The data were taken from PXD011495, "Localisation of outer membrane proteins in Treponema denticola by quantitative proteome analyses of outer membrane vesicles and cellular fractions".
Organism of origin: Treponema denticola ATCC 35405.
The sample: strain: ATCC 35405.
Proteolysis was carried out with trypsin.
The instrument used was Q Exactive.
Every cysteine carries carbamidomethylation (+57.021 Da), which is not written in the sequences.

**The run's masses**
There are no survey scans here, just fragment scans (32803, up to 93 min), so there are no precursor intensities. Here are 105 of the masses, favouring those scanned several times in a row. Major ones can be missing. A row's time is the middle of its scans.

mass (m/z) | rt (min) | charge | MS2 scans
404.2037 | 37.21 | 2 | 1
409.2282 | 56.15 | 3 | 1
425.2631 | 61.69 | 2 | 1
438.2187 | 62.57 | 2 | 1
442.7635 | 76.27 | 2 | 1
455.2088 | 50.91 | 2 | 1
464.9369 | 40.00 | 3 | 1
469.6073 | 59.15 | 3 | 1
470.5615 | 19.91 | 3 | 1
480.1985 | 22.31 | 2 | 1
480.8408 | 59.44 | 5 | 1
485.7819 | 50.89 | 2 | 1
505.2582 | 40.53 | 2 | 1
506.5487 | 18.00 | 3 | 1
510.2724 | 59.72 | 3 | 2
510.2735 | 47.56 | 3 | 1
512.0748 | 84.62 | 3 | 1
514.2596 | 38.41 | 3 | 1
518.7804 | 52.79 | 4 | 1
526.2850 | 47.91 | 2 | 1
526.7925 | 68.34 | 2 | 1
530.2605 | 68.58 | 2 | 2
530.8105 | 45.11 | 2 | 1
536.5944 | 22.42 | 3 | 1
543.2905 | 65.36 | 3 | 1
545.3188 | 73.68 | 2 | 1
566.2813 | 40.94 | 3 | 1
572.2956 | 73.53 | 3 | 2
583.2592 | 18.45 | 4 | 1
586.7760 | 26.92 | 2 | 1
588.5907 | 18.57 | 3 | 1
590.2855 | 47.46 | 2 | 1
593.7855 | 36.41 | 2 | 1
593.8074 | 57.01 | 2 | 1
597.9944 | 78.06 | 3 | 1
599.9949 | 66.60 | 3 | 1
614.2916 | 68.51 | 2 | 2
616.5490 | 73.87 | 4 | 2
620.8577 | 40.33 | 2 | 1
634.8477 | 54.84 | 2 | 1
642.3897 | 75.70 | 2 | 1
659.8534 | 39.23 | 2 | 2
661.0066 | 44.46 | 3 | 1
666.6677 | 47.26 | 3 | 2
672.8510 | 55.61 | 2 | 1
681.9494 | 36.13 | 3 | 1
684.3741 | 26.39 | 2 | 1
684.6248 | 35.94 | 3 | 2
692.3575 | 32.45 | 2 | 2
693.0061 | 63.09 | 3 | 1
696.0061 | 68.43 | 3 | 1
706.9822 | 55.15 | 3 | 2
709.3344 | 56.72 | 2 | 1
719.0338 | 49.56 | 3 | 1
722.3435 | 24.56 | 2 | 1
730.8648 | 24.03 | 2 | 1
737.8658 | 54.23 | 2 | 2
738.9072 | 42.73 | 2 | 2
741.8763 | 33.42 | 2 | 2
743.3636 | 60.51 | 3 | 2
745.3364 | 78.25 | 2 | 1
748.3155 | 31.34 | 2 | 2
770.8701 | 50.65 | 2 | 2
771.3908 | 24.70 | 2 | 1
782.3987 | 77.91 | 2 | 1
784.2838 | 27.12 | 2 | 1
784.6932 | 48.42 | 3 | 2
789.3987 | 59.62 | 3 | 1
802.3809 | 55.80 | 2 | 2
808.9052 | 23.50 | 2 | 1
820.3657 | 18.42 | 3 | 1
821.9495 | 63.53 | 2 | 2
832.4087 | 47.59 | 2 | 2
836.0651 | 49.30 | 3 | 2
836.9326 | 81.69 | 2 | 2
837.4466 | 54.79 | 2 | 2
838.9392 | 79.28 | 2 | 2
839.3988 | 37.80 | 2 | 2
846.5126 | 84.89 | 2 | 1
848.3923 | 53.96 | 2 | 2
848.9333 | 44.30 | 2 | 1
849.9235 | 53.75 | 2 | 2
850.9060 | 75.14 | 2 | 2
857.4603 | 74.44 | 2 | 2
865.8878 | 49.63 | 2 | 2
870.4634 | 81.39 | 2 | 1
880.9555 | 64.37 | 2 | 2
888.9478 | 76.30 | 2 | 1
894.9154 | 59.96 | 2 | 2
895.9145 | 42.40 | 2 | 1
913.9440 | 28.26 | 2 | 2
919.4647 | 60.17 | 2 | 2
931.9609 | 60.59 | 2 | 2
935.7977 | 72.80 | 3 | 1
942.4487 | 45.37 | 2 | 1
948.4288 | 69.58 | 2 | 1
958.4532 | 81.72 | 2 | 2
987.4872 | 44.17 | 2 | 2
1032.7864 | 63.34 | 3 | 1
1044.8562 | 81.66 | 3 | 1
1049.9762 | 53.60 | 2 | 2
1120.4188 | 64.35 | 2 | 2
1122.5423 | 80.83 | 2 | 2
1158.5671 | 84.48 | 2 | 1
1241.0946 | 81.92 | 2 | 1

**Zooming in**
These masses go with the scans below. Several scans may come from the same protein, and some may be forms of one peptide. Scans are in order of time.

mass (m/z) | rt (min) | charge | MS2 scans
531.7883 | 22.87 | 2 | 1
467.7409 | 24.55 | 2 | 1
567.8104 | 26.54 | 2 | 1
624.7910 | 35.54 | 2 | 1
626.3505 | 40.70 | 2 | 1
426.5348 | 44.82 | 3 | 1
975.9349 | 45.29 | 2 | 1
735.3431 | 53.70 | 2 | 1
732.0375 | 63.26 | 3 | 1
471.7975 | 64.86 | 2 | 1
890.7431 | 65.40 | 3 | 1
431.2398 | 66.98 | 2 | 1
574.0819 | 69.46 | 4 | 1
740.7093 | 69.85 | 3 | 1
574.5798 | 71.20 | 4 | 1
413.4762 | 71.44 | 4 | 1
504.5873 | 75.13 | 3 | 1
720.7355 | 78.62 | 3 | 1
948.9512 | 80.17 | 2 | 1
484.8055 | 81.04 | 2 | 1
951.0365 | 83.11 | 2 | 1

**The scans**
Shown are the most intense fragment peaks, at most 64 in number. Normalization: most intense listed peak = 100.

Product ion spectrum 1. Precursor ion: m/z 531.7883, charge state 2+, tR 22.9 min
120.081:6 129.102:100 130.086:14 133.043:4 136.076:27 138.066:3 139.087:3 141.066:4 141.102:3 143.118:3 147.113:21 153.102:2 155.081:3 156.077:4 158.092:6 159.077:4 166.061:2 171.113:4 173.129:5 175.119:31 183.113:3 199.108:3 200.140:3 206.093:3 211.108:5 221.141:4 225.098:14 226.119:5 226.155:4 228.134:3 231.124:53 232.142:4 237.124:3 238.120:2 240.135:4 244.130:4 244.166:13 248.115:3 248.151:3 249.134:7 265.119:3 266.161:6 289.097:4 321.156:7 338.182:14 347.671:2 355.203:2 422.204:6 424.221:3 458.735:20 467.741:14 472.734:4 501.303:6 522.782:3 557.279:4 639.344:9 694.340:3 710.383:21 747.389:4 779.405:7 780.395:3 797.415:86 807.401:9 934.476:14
Sequence: KHSASLTYR (prob. 99%)
Source protein: Capsule assembly Wzi family protein (TDE_1234, Q73NC1)
Peaks accounted for: 136.076 imm(Y) | 141.066 int SA-H2O | 158.092 y1-NH3 | 159.077 int SA | 175.119 y1 | 225.098 int HS | 237.124 int TY-CO | 248.151 b2-H2O | 249.134 b2-NH3 | 265.119 int TY | 266.161 b2 | 321.156 y2-NH3 | 338.182 y2 | 422.204 y3-NH3 | 458.735 y8-H2O 2+ | 467.741 y8 2+ | 522.782 precursor-H2O 2+ | 639.344 y5 | 710.383 y6 | 779.405 y7-H2O | 780.395 y7-NH3 | 797.415 y7 | 934.476 y8

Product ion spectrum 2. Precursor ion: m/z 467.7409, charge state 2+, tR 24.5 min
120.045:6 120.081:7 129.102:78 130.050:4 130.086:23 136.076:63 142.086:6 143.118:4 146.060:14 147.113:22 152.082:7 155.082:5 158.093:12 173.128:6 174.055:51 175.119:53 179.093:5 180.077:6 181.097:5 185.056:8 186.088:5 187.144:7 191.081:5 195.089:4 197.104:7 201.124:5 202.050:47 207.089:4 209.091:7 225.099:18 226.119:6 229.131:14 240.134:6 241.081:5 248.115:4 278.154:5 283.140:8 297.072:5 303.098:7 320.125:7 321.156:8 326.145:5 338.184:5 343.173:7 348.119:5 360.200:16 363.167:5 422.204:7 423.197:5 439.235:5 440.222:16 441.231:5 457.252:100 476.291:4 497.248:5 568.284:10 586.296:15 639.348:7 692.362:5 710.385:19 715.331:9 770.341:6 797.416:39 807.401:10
Against scan 1, this peptide measures about 128.09 Da lighter. Recurring here: that scan's y1, y2, y5, y6 and y7.
Sequence: HSASLTYR (prob. 99%)
Source protein: Capsule assembly Wzi family protein (TDE_1234, Q73NC1)
Peaks accounted for: 136.076 imm(Y) | 158.093 y1-NH3 | 175.119 y1 | 197.104 a2 | 207.089 b2-H2O | 225.099 b2 | 321.156 y2-NH3 | 338.184 y2 | 422.204 y3-NH3 | 439.235 y3 | 639.348 y5 | 710.385 y6 | 797.416 y7

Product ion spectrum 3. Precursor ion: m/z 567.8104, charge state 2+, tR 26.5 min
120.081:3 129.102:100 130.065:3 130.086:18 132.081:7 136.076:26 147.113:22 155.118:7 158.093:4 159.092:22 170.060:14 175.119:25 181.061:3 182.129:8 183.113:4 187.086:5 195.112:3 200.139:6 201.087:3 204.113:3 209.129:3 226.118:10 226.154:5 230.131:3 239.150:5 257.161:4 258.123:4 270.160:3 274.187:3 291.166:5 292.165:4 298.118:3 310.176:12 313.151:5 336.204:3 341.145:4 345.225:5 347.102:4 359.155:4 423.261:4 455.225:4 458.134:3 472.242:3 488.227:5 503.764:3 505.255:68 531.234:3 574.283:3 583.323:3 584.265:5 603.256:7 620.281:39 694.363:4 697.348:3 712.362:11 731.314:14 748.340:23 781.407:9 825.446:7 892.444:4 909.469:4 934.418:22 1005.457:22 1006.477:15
Sequence: KPQSAAELYK (prob. 99%)
Source protein: Capsule assembly Wzi family protein (TDE_1234, Q73NC1)
Peaks accounted for: 129.102 y1-H2O | 130.086 y1-NH3 | 136.076 imm(Y) | 147.113 y1 | 209.129 b2-NH3 | 226.154 b2 | 292.165 b6 2+ | 310.176 y2 | 313.151 int PQS | 336.204 b3-H2O | 359.155 int SAAE | 423.261 y3 | 455.225 int PQSAA | 503.764 y9 2+ | 583.323 b6 | 584.265 int PQSAAE | 712.362 b7 | 781.407 y7 | 825.446 b8 | 892.444 y8-NH3 | 909.469 y8

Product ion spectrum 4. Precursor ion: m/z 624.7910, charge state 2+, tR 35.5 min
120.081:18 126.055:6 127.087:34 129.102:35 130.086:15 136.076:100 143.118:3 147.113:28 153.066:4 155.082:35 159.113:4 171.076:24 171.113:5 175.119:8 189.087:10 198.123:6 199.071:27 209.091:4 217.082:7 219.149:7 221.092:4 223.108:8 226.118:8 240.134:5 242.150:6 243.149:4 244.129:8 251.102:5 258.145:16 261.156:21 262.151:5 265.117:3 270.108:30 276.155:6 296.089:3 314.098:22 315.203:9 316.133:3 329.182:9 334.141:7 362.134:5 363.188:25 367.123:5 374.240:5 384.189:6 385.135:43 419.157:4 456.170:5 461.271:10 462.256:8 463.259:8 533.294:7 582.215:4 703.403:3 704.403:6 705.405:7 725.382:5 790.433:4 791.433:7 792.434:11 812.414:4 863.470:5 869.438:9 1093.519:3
Sequence: ESYGSTYSINK (prob. 99%)
Source protein: Uncharacterized protein (TDE_1425, Q73MT2)
Peaks accounted for: 129.102 y1-H2O | 130.086 y1-NH3 | 136.076 imm(Y) | 147.113 y1 | 189.087 a2 | 199.071 b2-H2O | 217.082 b2 | 244.129 y2-NH3 | 261.156 y2 | 362.134 b3-H2O | 374.240 y3 | 419.157 b4-H2O | 461.271 y4 | 725.382 y6 | 812.414 y7 | 869.438 y8

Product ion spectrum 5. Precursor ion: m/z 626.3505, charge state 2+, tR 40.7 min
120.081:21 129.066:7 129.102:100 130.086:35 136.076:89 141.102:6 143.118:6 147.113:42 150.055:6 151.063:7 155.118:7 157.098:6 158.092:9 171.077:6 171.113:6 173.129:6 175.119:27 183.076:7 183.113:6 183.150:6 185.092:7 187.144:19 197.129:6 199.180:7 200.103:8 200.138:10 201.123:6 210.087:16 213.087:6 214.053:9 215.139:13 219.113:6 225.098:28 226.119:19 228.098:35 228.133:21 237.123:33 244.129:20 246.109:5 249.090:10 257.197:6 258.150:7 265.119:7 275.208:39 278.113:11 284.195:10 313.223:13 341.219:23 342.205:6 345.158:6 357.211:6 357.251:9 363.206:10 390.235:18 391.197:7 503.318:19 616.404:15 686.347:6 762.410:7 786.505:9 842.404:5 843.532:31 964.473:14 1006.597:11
Sequence: GSTYGGIIIDKK (prob. 99%)
Source protein: Uncharacterized protein (TDE_1425, Q73MT2)
Peaks accounted for: 129.102 y1-H2O | 130.086 y1-NH3 | 136.076 imm(Y) | 147.113 y1 | 228.098 b3-H2O | 228.133 int GGI | 246.109 b3 | 257.197 y2-H2O | 275.208 y2 | 278.113 int YGG | 284.195 int GII | 341.219 int GGII | 342.205 int IID | 357.211 int IDK | 390.235 y3 | 391.197 int YGGI | 503.318 y4 | 616.404 y5 | 786.505 y7 | 843.532 y8 | 1006.597 y9

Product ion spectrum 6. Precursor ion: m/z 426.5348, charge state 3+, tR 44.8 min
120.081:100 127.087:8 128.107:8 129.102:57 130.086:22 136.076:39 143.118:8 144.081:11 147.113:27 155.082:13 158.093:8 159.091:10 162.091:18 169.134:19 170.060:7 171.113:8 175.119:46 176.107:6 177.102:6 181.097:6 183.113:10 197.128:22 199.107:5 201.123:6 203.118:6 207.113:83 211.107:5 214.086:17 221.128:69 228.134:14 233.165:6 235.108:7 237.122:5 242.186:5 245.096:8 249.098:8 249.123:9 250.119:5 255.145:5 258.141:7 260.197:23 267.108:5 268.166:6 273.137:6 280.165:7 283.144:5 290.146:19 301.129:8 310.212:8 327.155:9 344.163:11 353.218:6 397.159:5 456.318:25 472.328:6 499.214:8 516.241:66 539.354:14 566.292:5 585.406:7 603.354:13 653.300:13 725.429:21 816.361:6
Sequence: SFLNYHPEDR (prob. 99%)
Source protein: Uncharacterized protein (TDE_1425, Q73MT2)
Peaks accounted for: 120.081 imm(F) | 136.076 imm(Y) | 158.093 y1-NH3 | 175.119 y1 | 207.113 a2 | 235.108 b2 | 290.146 y2 | 327.155 y5 2+ | 499.214 y4-NH3 | 516.241 y4 | 653.300 y5 | 816.361 y6

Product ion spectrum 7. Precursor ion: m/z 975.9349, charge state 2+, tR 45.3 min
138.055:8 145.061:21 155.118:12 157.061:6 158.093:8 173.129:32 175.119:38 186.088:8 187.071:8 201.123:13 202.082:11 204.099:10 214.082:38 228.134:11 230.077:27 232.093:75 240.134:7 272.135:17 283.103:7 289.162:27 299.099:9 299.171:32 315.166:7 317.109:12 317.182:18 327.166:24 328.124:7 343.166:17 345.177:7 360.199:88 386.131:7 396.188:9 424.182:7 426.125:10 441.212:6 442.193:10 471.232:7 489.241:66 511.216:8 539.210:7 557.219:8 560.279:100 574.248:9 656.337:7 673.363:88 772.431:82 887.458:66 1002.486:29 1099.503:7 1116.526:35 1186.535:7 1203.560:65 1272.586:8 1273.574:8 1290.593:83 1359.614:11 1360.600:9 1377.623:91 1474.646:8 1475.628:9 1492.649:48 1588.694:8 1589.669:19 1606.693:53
Sequence: SGSINDSSSNDDVLAEANR (prob. 99%)
Source protein: Uncharacterized protein (TDE_1231, Q73NC4)
Peaks accounted for: 145.061 b2 | 158.093 y1-NH3 | 173.129 int SI-CO | 175.119 y1 | 186.088 int AN | 201.123 int SI | 202.082 int SN | 204.099 a3 | 214.082 b3-H2O | 228.134 int IN | 230.077 int ND | 232.093 b3 | 272.135 y2-NH3 | 289.162 y2 | 299.099 int NDS-H2O | 315.166 int SIN | 317.109 int NDS | 317.182 a4 | 327.166 b4-H2O | 345.177 b4 | 360.199 y3 | 441.212 b5-H2O | 442.193 b5-NH3 | 471.232 y4-H2O | 489.241 y4 | 557.219 b6-NH3 | 560.279 y5 | 574.248 b6 | 656.337 y6-NH3 | 673.363 y6 | 772.431 y7 | 887.458 y8 | 1002.486 y9 | 1099.503 y10-NH3 | 1116.526 y10 | 1186.535 y11-NH3 | 1203.560 y11 | 1272.586 y12-H2O | 1273.574 y12-NH3 | 1290.593 y12 | 1359.614 y13-H2O | 1360.600 y13-NH3 | 1377.623 y13 | 1474.646 y14-H2O | 1475.628 y14-NH3 | 1492.649 y14 | 1588.694 y15-H2O | 1589.669 y15-NH3 | 1606.693 y15

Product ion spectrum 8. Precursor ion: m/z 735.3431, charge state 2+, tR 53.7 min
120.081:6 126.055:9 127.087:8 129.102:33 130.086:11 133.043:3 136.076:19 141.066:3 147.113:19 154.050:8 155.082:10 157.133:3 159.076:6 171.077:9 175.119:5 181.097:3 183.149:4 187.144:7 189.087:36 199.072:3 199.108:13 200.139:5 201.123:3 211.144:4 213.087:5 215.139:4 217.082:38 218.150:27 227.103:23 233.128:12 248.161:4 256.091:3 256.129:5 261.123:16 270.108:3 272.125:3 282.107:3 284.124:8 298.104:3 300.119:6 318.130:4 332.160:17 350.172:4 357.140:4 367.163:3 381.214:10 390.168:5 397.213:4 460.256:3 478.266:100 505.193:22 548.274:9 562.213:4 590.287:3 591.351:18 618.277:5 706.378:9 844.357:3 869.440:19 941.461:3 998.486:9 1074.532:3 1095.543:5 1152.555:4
Sequence: SETGPEYDIPYAK (prob. 99%)
Source protein: Capsule assembly Wzi family protein (TDE_1234, Q73NC1)
Peaks accounted for: 127.087 int GP-CO | 129.102 y1-H2O | 130.086 y1-NH3 | 136.076 imm(Y) | 141.066 int TG-H2O | 147.113 y1 | 155.082 int GP | 159.076 int TG | 183.149 int IP-CO | 189.087 a2 | 199.072 b2-H2O | 199.108 int PE-CO | 200.139 y2-H2O | 201.123 y2-NH3 | 211.144 int IP | 217.082 b2 | 218.150 y2 | 227.103 int PE | 233.128 int PY-CO | 256.129 int TGP | 261.123 int PY | 284.124 int GPE | 300.119 b3-H2O | 318.130 b3 | 332.160 int PYA | 357.140 b4-H2O | 381.214 y3 | 390.168 int PEY | 460.256 y4-H2O | 478.266 y4 | 505.193 int PEYD | 548.274 y9 2+ | 591.351 y5 | 618.277 int PEYDI | 706.378 y6 | 869.440 y7 | 998.486 y8 | 1095.543 y9 | 1152.555 y10

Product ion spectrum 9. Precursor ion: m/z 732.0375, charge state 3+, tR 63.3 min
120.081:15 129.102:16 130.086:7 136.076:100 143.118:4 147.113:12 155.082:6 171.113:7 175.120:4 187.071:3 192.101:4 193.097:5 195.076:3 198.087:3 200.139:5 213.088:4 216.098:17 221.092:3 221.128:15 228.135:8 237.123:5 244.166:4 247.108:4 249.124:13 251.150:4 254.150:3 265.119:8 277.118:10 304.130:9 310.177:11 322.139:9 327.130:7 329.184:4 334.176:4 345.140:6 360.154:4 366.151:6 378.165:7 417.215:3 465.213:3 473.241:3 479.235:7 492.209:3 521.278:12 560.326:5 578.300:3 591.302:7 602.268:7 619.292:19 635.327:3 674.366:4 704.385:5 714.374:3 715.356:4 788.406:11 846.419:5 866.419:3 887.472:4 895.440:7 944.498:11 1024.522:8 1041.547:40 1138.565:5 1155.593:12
Sequence: LGYTFETNINPGVNNHIYK (prob. 99%)
Source protein: Uncharacterized protein (TDE_1231, Q73NC4)
Peaks accounted for: 120.081 imm(F) | 129.102 y1-H2O | 130.086 y1-NH3 | 136.076 imm(Y) | 143.118 a2 | 147.113 y1 | 155.082 int PG | 171.113 b2 | 193.097 int GY-CO | 198.087 int TN-H2O | 200.139 int NI-CO | 216.098 int TN | 221.092 int GY | 221.128 int TF-CO | 228.135 int NI | 237.123 int YT-CO | 247.108 int YT-H2O | 249.124 int TF | 251.150 int HI | 254.150 int PGV | 265.119 int YT | 277.118 int FE | 304.130 int GYT-H2O | 310.177 y2 | 322.139 int GYT | 327.130 int ETN-H2O | 329.184 int TNI | 334.176 b3 | 345.140 int ETN | 360.154 int TFE-H2O | 366.151 int NNH | 378.165 int TFE | 417.215 b4-H2O | 479.235 int NNHI | 492.209 int FETN | 521.278 y9 2+ | 560.326 y4 | 578.300 y10 2+ | 619.292 int PGVNNH | 674.366 y5 | 788.406 y6 | 887.472 y7 | 944.498 y8 | 1024.522 y9-NH3 | 1041.547 y9 | 1138.565 y10-NH3 | 1155.593 y10

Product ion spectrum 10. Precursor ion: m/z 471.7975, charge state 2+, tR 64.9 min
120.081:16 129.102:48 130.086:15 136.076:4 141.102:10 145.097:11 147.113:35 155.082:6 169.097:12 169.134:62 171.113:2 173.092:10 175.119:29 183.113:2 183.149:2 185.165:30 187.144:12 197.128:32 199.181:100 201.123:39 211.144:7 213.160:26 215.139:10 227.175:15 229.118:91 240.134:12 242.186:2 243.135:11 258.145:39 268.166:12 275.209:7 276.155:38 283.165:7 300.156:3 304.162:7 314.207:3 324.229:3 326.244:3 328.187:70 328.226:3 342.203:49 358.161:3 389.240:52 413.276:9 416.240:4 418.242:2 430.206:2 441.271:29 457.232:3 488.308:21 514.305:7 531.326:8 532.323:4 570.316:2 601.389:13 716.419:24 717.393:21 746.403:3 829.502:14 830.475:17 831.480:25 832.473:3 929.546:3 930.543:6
Sequence: ILDIVIEK (prob. 99%)
Source protein: Uncharacterized protein (TDE_1231, Q73NC4)
Peaks accounted for: 129.102 y1-H2O | 130.086 y1-NH3 | 147.113 y1 | 199.181 a2 | 227.175 b2 | 258.145 y2-H2O | 276.155 y2 | 314.207 a3 | 326.244 int IVI | 328.187 int DIV | 342.203 b3 | 389.240 y3 | 441.271 int LDIV | 488.308 y4 | 601.389 y5 | 716.419 y6 | 829.502 y7

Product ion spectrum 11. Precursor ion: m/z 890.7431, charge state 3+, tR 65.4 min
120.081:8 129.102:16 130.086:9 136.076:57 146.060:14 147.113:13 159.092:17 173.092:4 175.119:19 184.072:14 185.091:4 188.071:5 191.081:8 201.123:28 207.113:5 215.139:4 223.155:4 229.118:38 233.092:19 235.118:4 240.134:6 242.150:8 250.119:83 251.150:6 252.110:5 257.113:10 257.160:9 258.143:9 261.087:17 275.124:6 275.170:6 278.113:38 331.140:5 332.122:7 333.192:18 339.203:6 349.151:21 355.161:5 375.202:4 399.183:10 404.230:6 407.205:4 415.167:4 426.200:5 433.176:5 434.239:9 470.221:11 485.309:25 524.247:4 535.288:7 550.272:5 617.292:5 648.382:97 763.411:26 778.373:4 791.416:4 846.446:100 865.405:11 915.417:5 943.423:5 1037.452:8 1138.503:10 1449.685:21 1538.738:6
Sequence: NYATDGSIFNHPTITGDSGGETTWK isolated at M+1 (prob. 90%)
Source protein: Uncharacterized protein (TDE_1231, Q73NC4)
Peaks accounted for: 120.081 imm(F) | 129.102 y1-H2O | 130.086 y1-NH3 | 136.076 imm(Y) | 147.113 y1 | 159.092 imm(W) | 240.134 int GSI-H2O | 250.119 a2 | 258.143 int GSI | 261.087 b2-NH3 | 278.113 b2 | 331.140 b3-H2O | 332.122 b3-NH3 | 333.192 y2 | 349.151 b3 | 375.202 int IFN | 433.176 b4-NH3 | 434.239 y3 | 535.288 y4 | 617.292 y12-H2O 2+ | 778.373 y7 | 865.405 y8 | 1037.452 y10 | 1138.503 y11 | 1449.685 y14

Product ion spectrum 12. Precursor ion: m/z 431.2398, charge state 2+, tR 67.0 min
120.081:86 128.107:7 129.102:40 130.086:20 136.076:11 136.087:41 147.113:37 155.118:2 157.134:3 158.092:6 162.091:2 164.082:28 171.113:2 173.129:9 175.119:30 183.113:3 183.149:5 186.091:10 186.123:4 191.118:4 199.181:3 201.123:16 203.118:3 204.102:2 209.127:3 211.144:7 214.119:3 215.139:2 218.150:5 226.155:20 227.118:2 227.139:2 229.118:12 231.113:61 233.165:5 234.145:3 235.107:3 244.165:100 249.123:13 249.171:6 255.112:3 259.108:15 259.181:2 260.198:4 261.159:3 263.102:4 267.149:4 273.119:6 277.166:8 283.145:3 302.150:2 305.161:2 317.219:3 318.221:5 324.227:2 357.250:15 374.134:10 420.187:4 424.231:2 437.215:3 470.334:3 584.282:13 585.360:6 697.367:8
Sequence: EFDLLPK (prob. 98%)
Source protein: Membrane protein, putative (TDE_0962, Q73P37)
Peaks accounted for: 120.081 imm(F) | 129.102 y1-H2O | 130.086 y1-NH3 | 147.113 y1 | 183.149 int LP-CO | 201.123 int DL-CO | 211.144 int LP | 226.155 y2-H2O | 227.139 y2-NH3 | 229.118 int DL | 235.107 int FD-CO | 244.165 y2 | 249.123 a2 | 259.108 b2-H2O | 263.102 int FD | 324.227 int LLP | 357.250 y3 | 374.134 b3-H2O | 470.334 y4 | 585.360 y5

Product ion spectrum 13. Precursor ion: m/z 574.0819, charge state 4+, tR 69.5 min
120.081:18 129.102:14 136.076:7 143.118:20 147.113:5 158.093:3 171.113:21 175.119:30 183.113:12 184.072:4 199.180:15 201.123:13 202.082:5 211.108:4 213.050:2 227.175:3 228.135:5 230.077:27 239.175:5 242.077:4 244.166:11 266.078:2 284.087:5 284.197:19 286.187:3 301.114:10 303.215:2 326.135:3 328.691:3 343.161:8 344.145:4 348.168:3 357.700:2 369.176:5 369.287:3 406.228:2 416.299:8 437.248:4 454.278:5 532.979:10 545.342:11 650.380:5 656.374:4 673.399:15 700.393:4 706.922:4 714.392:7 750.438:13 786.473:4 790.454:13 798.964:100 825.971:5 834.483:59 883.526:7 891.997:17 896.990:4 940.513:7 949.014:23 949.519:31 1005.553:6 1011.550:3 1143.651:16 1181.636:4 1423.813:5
Sequence: IGLINDAPSIRPYPLQEIKR (prob. 99%)
Source protein: Uncharacterized protein (TDE_1231, Q73NC4)
Peaks accounted for: 136.076 imm(Y) | 143.118 a2 | 158.093 y1-NH3 | 171.113 b2 | 175.119 y1 | 183.113 int SI-H2O | 199.180 int LI-CO | 201.123 int SI | 202.082 int ND-CO | 227.175 int LI | 228.135 int IN | 230.077 int ND | 284.197 b3 | 286.187 y2-NH3 | 301.114 int NDA | 303.215 y2 | 328.691 y5-NH3 2+ | 343.161 int IND | 416.299 y3 | 454.278 int PSIR | 532.979 y13 3+ | 545.342 y4 | 650.380 y10 2+ | 656.374 y5-NH3 | 673.399 y5 | 706.922 y11 2+ | 714.392 int PSIRPY | 750.438 y12 2+ | 790.454 y13-NH3 2+ | 798.964 y13 2+ | 825.971 y14-NH3 2+ | 834.483 y14 2+ | 891.997 y15 2+ | 940.513 y16-NH3 2+ | 949.014 y16 2+ | 949.519 y16 2+ isotope | 1005.553 y17 2+ | 1143.651 y9

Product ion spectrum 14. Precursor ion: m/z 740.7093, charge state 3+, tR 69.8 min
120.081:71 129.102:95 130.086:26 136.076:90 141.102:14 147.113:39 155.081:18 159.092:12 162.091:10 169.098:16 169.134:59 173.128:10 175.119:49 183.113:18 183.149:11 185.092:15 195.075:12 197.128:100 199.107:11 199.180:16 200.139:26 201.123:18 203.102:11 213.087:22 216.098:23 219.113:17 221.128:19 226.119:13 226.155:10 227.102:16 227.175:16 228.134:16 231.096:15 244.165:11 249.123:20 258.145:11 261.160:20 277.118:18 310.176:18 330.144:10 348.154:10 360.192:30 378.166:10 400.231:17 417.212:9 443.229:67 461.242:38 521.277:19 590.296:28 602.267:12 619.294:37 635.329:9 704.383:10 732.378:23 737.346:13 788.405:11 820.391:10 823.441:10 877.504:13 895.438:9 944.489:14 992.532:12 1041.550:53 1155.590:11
Compared with scan 9, the neutral mass is about 26.02 Da heavier. The peaks in common include that scan's y1, y2, y6, y8, y9, y9 2+ and y10. Moved by the same mass: that scan's b2 to 197.128, b3 to 360.192.
Sequence: [+26.0157]-LGYTFETNINPGVNNHIYK (prob. 90%)
Source protein: Uncharacterized protein (TDE_1231, Q73NC4)
Peaks accounted for: 120.081 imm(F) | 129.102 y1-H2O | 130.086 y1-NH3 | 136.076 imm(Y) | 147.113 y1 | 155.081 int PG | 169.134 a2 | 197.128 b2 | 200.139 int NI-CO | 203.102 int ET-CO | 213.087 int ET-H2O | 216.098 int TN | 221.128 int TF-CO | 228.134 int NI | 231.096 int ET | 249.123 int TF | 277.118 int FE | 310.176 y2 | 360.192 b3 | 378.166 int TFE | 443.229 b4-H2O | 461.242 b4 | 521.277 y9 2+ | 590.296 b5-H2O | 619.294 int PGVNNH | 737.346 b6 | 788.405 y6 | 820.391 b7-H2O | 944.489 y8 | 1041.550 y9 | 1155.590 y10

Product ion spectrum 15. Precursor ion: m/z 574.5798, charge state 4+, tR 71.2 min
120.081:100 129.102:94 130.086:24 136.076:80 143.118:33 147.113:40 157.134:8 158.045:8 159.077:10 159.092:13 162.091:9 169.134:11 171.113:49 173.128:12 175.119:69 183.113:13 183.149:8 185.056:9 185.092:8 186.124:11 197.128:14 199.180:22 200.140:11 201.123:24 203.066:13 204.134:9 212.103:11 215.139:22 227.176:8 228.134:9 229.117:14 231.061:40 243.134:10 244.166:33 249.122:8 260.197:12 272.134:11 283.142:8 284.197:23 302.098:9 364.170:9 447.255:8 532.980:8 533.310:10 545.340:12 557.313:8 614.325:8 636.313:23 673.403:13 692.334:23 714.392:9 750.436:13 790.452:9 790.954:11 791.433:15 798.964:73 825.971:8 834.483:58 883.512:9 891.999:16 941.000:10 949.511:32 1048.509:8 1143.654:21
Sequence: IGLIN[+0.9840]DAPSIRPYPLQEIKR isolated at M+1 (prob. 85%)
Source protein: Uncharacterized protein (TDE_1231, Q73NC4)
Peaks accounted for: 136.076 imm(Y) | 143.118 a2 | 171.113 b2 | 173.128 int SI-CO | 175.119 y1 | 183.113 int SI-H2O | 185.092 int PS | 199.180 int LI-CO | 200.140 y3-NH3 2+ | 201.123 int SI | 203.066 int N[+0.9840]D-CO | 215.139 int EI-CO | 227.176 int LI | 229.117 int IN[+0.9840] | 231.061 int N[+0.9840]D | 243.134 int EI | 284.197 b3 | 302.098 int N[+0.9840]DA | 532.980 y13 3+ | 533.310 y13 3+ isotope | 545.340 y4 | 673.403 y5 | 714.392 int PSIRPY | 750.436 y12 2+ | 790.452 y13-NH3 2+ | 790.954 y13-NH3 2+ isotope | 798.964 y13 2+ | 825.971 y14-NH3 2+ | 834.483 y14 2+ | 891.999 y15 2+ | 941.000 y16-NH3 2+ | 949.511 y16 2+ | 1143.654 y9

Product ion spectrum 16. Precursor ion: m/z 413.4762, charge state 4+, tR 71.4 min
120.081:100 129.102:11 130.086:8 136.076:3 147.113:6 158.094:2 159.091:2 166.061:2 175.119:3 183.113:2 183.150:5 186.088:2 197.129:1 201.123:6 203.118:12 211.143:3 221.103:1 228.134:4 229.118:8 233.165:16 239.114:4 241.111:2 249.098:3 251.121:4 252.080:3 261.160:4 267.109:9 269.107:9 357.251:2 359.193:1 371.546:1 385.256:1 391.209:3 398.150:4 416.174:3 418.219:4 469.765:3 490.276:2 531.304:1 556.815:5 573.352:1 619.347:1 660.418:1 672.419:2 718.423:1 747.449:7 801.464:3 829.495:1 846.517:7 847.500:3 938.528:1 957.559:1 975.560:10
Sequence: FLFMHEVSFRPIK (prob. 99%)
Source protein: Capsule assembly Wzi family protein (TDE_1234, Q73NC1)
Peaks accounted for: 120.081 imm(F) | 129.102 y1-H2O | 130.086 y1-NH3 | 147.113 y1 | 183.150 int PI-CO | 201.123 int EV-CO | 211.143 int PI | 229.118 int EV | 233.165 a2 | 239.114 int HE-CO | 241.111 int MH-CO | 249.098 int HE-H2O | 261.160 b2 | 267.109 int HE | 269.107 int MH | 357.251 y3 | 371.546 y9 3+ | 391.209 int SFR | 398.150 int MHE | 416.174 int FMH | 490.276 int VSFR | 556.815 y9 2+ | 660.418 y5 | 747.449 y6 | 829.495 y7-NH3 | 846.517 y7 | 957.559 y8-H2O | 975.560 y8

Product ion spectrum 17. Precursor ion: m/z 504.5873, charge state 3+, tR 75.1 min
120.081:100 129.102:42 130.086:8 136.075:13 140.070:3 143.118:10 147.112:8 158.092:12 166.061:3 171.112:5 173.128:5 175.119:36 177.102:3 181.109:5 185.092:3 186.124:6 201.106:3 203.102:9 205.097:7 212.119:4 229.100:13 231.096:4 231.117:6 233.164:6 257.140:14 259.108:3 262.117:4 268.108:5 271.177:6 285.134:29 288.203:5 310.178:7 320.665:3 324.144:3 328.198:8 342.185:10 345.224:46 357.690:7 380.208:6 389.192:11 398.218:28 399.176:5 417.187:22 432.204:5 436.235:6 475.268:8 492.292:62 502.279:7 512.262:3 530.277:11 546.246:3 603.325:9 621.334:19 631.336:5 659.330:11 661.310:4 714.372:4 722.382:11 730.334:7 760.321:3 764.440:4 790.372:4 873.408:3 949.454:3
Sequence: IFHFGGMTEFGIR (prob. 99%)
Source protein: Uncharacterized protein (TDE_1231, Q73NC4)
Peaks accounted for: 120.081 imm(F) | 143.118 int GI-CO | 158.092 y1-NH3 | 171.112 int GI | 175.119 y1 | 177.102 int FG-CO | 203.102 int TE-CO | 205.097 int FG | 231.096 int TE | 233.164 a2 | 257.140 int FH-CO | 262.117 int FGG | 271.177 y2-NH3 | 285.134 int FH | 288.203 y2 | 328.198 y3-NH3 | 345.224 y3 | 380.208 b3-H2O | 398.218 b3 | 399.176 int HFGG | 432.204 int FHF | 475.268 y4-NH3 | 492.292 y4 | 603.325 y5-H2O | 621.334 y5 | 631.336 a6 | 659.330 b6 | 722.382 y6 | 790.372 b7 | 873.408 b8-H2O | 949.454 y9-H2O

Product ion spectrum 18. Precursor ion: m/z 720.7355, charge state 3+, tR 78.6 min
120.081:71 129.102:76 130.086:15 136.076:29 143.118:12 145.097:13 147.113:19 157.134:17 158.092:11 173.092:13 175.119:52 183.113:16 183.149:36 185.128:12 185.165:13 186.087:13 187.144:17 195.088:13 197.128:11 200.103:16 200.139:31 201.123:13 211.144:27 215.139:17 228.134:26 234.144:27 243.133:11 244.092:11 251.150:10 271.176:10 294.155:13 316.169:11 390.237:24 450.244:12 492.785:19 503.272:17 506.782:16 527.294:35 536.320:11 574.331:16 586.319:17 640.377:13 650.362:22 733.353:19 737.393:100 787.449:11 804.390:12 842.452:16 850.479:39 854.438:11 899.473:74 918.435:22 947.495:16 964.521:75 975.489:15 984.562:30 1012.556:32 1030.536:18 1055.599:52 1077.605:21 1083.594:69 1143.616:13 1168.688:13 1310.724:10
Sequence: AQFRPLEGLAINISNTFIR (prob. 99%)
Source protein: Uncharacterized protein (TDE_1231, Q73NC4)
Peaks accounted for: 120.081 imm(F) | 157.134 int LA-CO | 158.092 y1-NH3 | 175.119 y1 | 183.113 int IS-H2O | 183.149 int PL-CO | 185.128 int LA | 200.103 b2 | 200.139 int IN-CO | 201.123 int IS | 211.144 int PL | 228.134 int IN | 243.133 b4-H2O 2+ | 271.176 y2-NH3 | 450.244 b8 2+ | 503.272 b4 | 506.782 b9 2+ | 536.320 y4 | 650.362 y5 | 737.393 y6 | 842.452 b7 | 850.479 y7 | 899.473 b8 | 947.495 y8-NH3 | 964.521 y8 | 984.562 a9 | 1012.556 b9 | 1055.599 a10 | 1077.605 y9 | 1083.594 b10 | 1310.724 b12

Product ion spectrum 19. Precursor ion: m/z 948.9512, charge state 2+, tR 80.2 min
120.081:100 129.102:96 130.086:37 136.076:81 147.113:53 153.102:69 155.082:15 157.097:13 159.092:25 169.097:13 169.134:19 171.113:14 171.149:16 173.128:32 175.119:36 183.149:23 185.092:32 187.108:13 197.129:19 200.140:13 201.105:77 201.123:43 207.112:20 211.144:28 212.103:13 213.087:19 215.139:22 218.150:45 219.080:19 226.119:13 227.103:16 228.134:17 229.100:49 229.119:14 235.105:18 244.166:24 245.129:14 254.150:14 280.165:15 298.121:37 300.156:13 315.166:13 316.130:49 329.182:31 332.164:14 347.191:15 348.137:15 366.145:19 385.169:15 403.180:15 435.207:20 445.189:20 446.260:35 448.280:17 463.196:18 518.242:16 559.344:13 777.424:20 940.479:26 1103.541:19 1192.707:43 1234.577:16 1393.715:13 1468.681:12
Sequence: LSPMSFMYYSMIVEAK (prob. 99%)
Source protein: Uncharacterized protein (TDE_1425, Q73MT2)
Peaks accounted for: 120.081 imm(F) | 129.102 y1-H2O | 130.086 y1-NH3 | 136.076 imm(Y) | 147.113 y1 | 173.128 a2 | 200.140 y2-H2O | 201.123 b2 | 218.150 y2 | 280.165 b3-H2O | 298.121 int SPM-H2O | 300.156 int VEA | 316.130 int SPM | 329.182 y3-H2O | 332.164 int SMI | 347.191 y3 | 348.137 int MSF-H2O | 366.145 int MSF | 446.260 y4 | 559.344 y5 | 777.424 y7 | 940.479 y8 | 1103.541 y9 | 1234.577 y10 | 1468.681 y12

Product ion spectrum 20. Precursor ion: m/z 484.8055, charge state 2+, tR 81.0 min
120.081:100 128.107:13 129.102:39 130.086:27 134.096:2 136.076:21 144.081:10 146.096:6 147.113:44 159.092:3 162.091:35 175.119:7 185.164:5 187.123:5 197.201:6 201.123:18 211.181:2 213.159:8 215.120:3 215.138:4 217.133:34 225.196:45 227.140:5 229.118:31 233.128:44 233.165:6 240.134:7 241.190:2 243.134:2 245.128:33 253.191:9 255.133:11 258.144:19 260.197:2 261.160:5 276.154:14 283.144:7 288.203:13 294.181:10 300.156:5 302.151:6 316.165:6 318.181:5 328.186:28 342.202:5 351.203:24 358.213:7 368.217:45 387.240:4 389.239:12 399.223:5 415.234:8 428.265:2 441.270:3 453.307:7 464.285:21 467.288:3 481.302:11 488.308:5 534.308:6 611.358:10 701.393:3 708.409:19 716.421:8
Against scan 10, the neutral mass is about 26.02 Da heavier. Recurring here: scan 10's y1, y2, y3, y4 and y6. Shifted by that mass: scan 10's b2 to 253.191, b3 to 368.217.
Sequence: [+26.0157]-ILDIVIEK (prob. 90%)
Source protein: Uncharacterized protein (TDE_1231, Q73NC4)
Peaks accounted for: 129.102 y1-H2O | 130.086 y1-NH3 | 147.113 y1 | 225.196 a2 | 253.191 b2 | 258.144 y2-H2O | 276.154 y2 | 328.186 int DIV | 342.202 int LDI | 368.217 b3 | 389.239 y3 | 441.270 int LDIV | 453.307 a4 | 481.302 b4 | 488.308 y4 | 716.421 y6

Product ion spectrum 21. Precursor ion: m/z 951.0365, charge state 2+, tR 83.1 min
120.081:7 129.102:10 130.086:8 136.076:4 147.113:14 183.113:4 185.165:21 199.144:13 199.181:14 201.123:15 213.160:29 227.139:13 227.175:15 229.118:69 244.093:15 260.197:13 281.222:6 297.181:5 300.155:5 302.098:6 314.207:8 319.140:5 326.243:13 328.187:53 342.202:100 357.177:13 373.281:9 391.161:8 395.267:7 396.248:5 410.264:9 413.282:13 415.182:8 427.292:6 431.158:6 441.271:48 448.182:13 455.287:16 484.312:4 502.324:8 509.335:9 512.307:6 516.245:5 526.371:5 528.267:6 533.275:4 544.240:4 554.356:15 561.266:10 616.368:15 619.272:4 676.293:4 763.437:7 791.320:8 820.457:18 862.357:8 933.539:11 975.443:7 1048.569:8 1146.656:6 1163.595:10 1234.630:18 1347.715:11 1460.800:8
Sequence: IDLVLLADDLGFNEIIK (prob. 99%)
Source protein: Uncharacterized protein (TDE_1231, Q73NC4)
Peaks accounted for: 120.081 imm(F) | 129.102 y1-H2O | 130.086 y1-NH3 | 147.113 y1 | 185.165 int LV-CO | 199.181 int LL-CO | 201.123 a2 | 213.160 int LV | 227.175 int LL | 229.118 b2 | 244.093 int NE | 260.197 y2 | 300.155 int LAD | 302.098 int ADD | 314.207 a3 | 319.140 int GFN | 326.243 int LVL | 328.187 int DLV | 342.202 b3 | 357.177 int NEI | 373.281 y3 | 391.161 int FNE | 415.182 int LADD | 441.271 b4 | 448.182 int GFNE | 484.312 y4-H2O | 502.324 y4 | 554.356 b5 | 616.368 y5 | 763.437 y6 | 820.457 y7 | 933.539 y8 | 1048.569 y9 | 1163.595 y10 | 1234.630 y11 | 1347.715 y12 | 1460.800 y13

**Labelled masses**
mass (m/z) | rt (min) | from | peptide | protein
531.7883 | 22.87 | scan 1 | KHSASLTYR | Capsule assembly Wzi family protein (Q73NC1)
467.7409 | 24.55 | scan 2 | HSASLTYR | Capsule assembly Wzi family protein (Q73NC1)
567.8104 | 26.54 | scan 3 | KPQSAAELYK | Capsule assembly Wzi family protein (Q73NC1)
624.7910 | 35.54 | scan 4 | ESYGSTYSINK | Uncharacterized protein (Q73MT2)
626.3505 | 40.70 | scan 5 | GSTYGGIIIDKK | Uncharacterized protein (Q73MT2)
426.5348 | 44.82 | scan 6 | SFLNYHPEDR | Uncharacterized protein (Q73MT2)
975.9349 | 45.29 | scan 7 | SGSINDSSSNDDVLAEANR | Uncharacterized protein (Q73NC4)
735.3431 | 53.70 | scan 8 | SETGPEYDIPYAK | Capsule assembly Wzi family protein (Q73NC1)
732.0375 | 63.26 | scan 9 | LGYTFETNINPGVNNHIYK | Uncharacterized protein (Q73NC4)
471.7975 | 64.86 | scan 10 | ILDIVIEK | Uncharacterized protein (Q73NC4)
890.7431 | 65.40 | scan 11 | NYATDGSIFNHPTITGDSGGETTWK isolated at M+1 | Uncharacterized protein (Q73NC4)
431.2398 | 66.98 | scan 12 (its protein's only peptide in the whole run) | EFDLLPK | Membrane protein, putative (Q73P37) (rests on one peptide)
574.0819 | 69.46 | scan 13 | IGLINDAPSIRPYPLQEIKR | Uncharacterized protein (Q73NC4)
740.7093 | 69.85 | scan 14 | [+26.0157]-LGYTFETNINPGVNNHIYK | Uncharacterized protein (Q73NC4)
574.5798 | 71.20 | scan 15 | IGLIN[+0.9840]DAPSIRPYPLQEIKR isolated at M+1 | Uncharacterized protein (Q73NC4)
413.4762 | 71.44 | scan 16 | FLFMHEVSFRPIK | Capsule assembly Wzi family protein (Q73NC1)
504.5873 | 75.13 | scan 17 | IFHFGGMTEFGIR | Uncharacterized protein (Q73NC4)
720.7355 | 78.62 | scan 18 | AQFRPLEGLAINISNTFIR | Uncharacterized protein (Q73NC4)
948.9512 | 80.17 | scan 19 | LSPMSFMYYSMIVEAK | Uncharacterized protein (Q73MT2)
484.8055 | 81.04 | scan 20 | [+26.0157]-ILDIVIEK | Uncharacterized protein (Q73NC4)
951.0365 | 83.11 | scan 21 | IDLVLLADDLGFNEIIK | Uncharacterized protein (Q73NC4)

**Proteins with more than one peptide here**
- Scans 1, 2, 3, 8 and 16: 5 peptides of Capsule assembly Wzi family protein (TDE_1234, Q73NC1). These scans cover residues 27-39, 68-77, 266-278 and 459-467 of its 561 residues.
- Scans 4, 5, 6 and 19: 4 peptides of Uncharacterized protein (TDE_1425, Q73MT2). These scans cover residues 36-45, 81-92, 271-286 and 315-325 of its 335 residues.
- Scans 7, 9, 10, 11, 13, 14, 15, 17, 18, 20 and 21: 8 peptides of Uncharacterized protein (TDE_1231, Q73NC4). These scans cover residues 39-66, 86-98, 311-327, 404-422, 443-467, 510-528 and 530-548 of its 574 residues.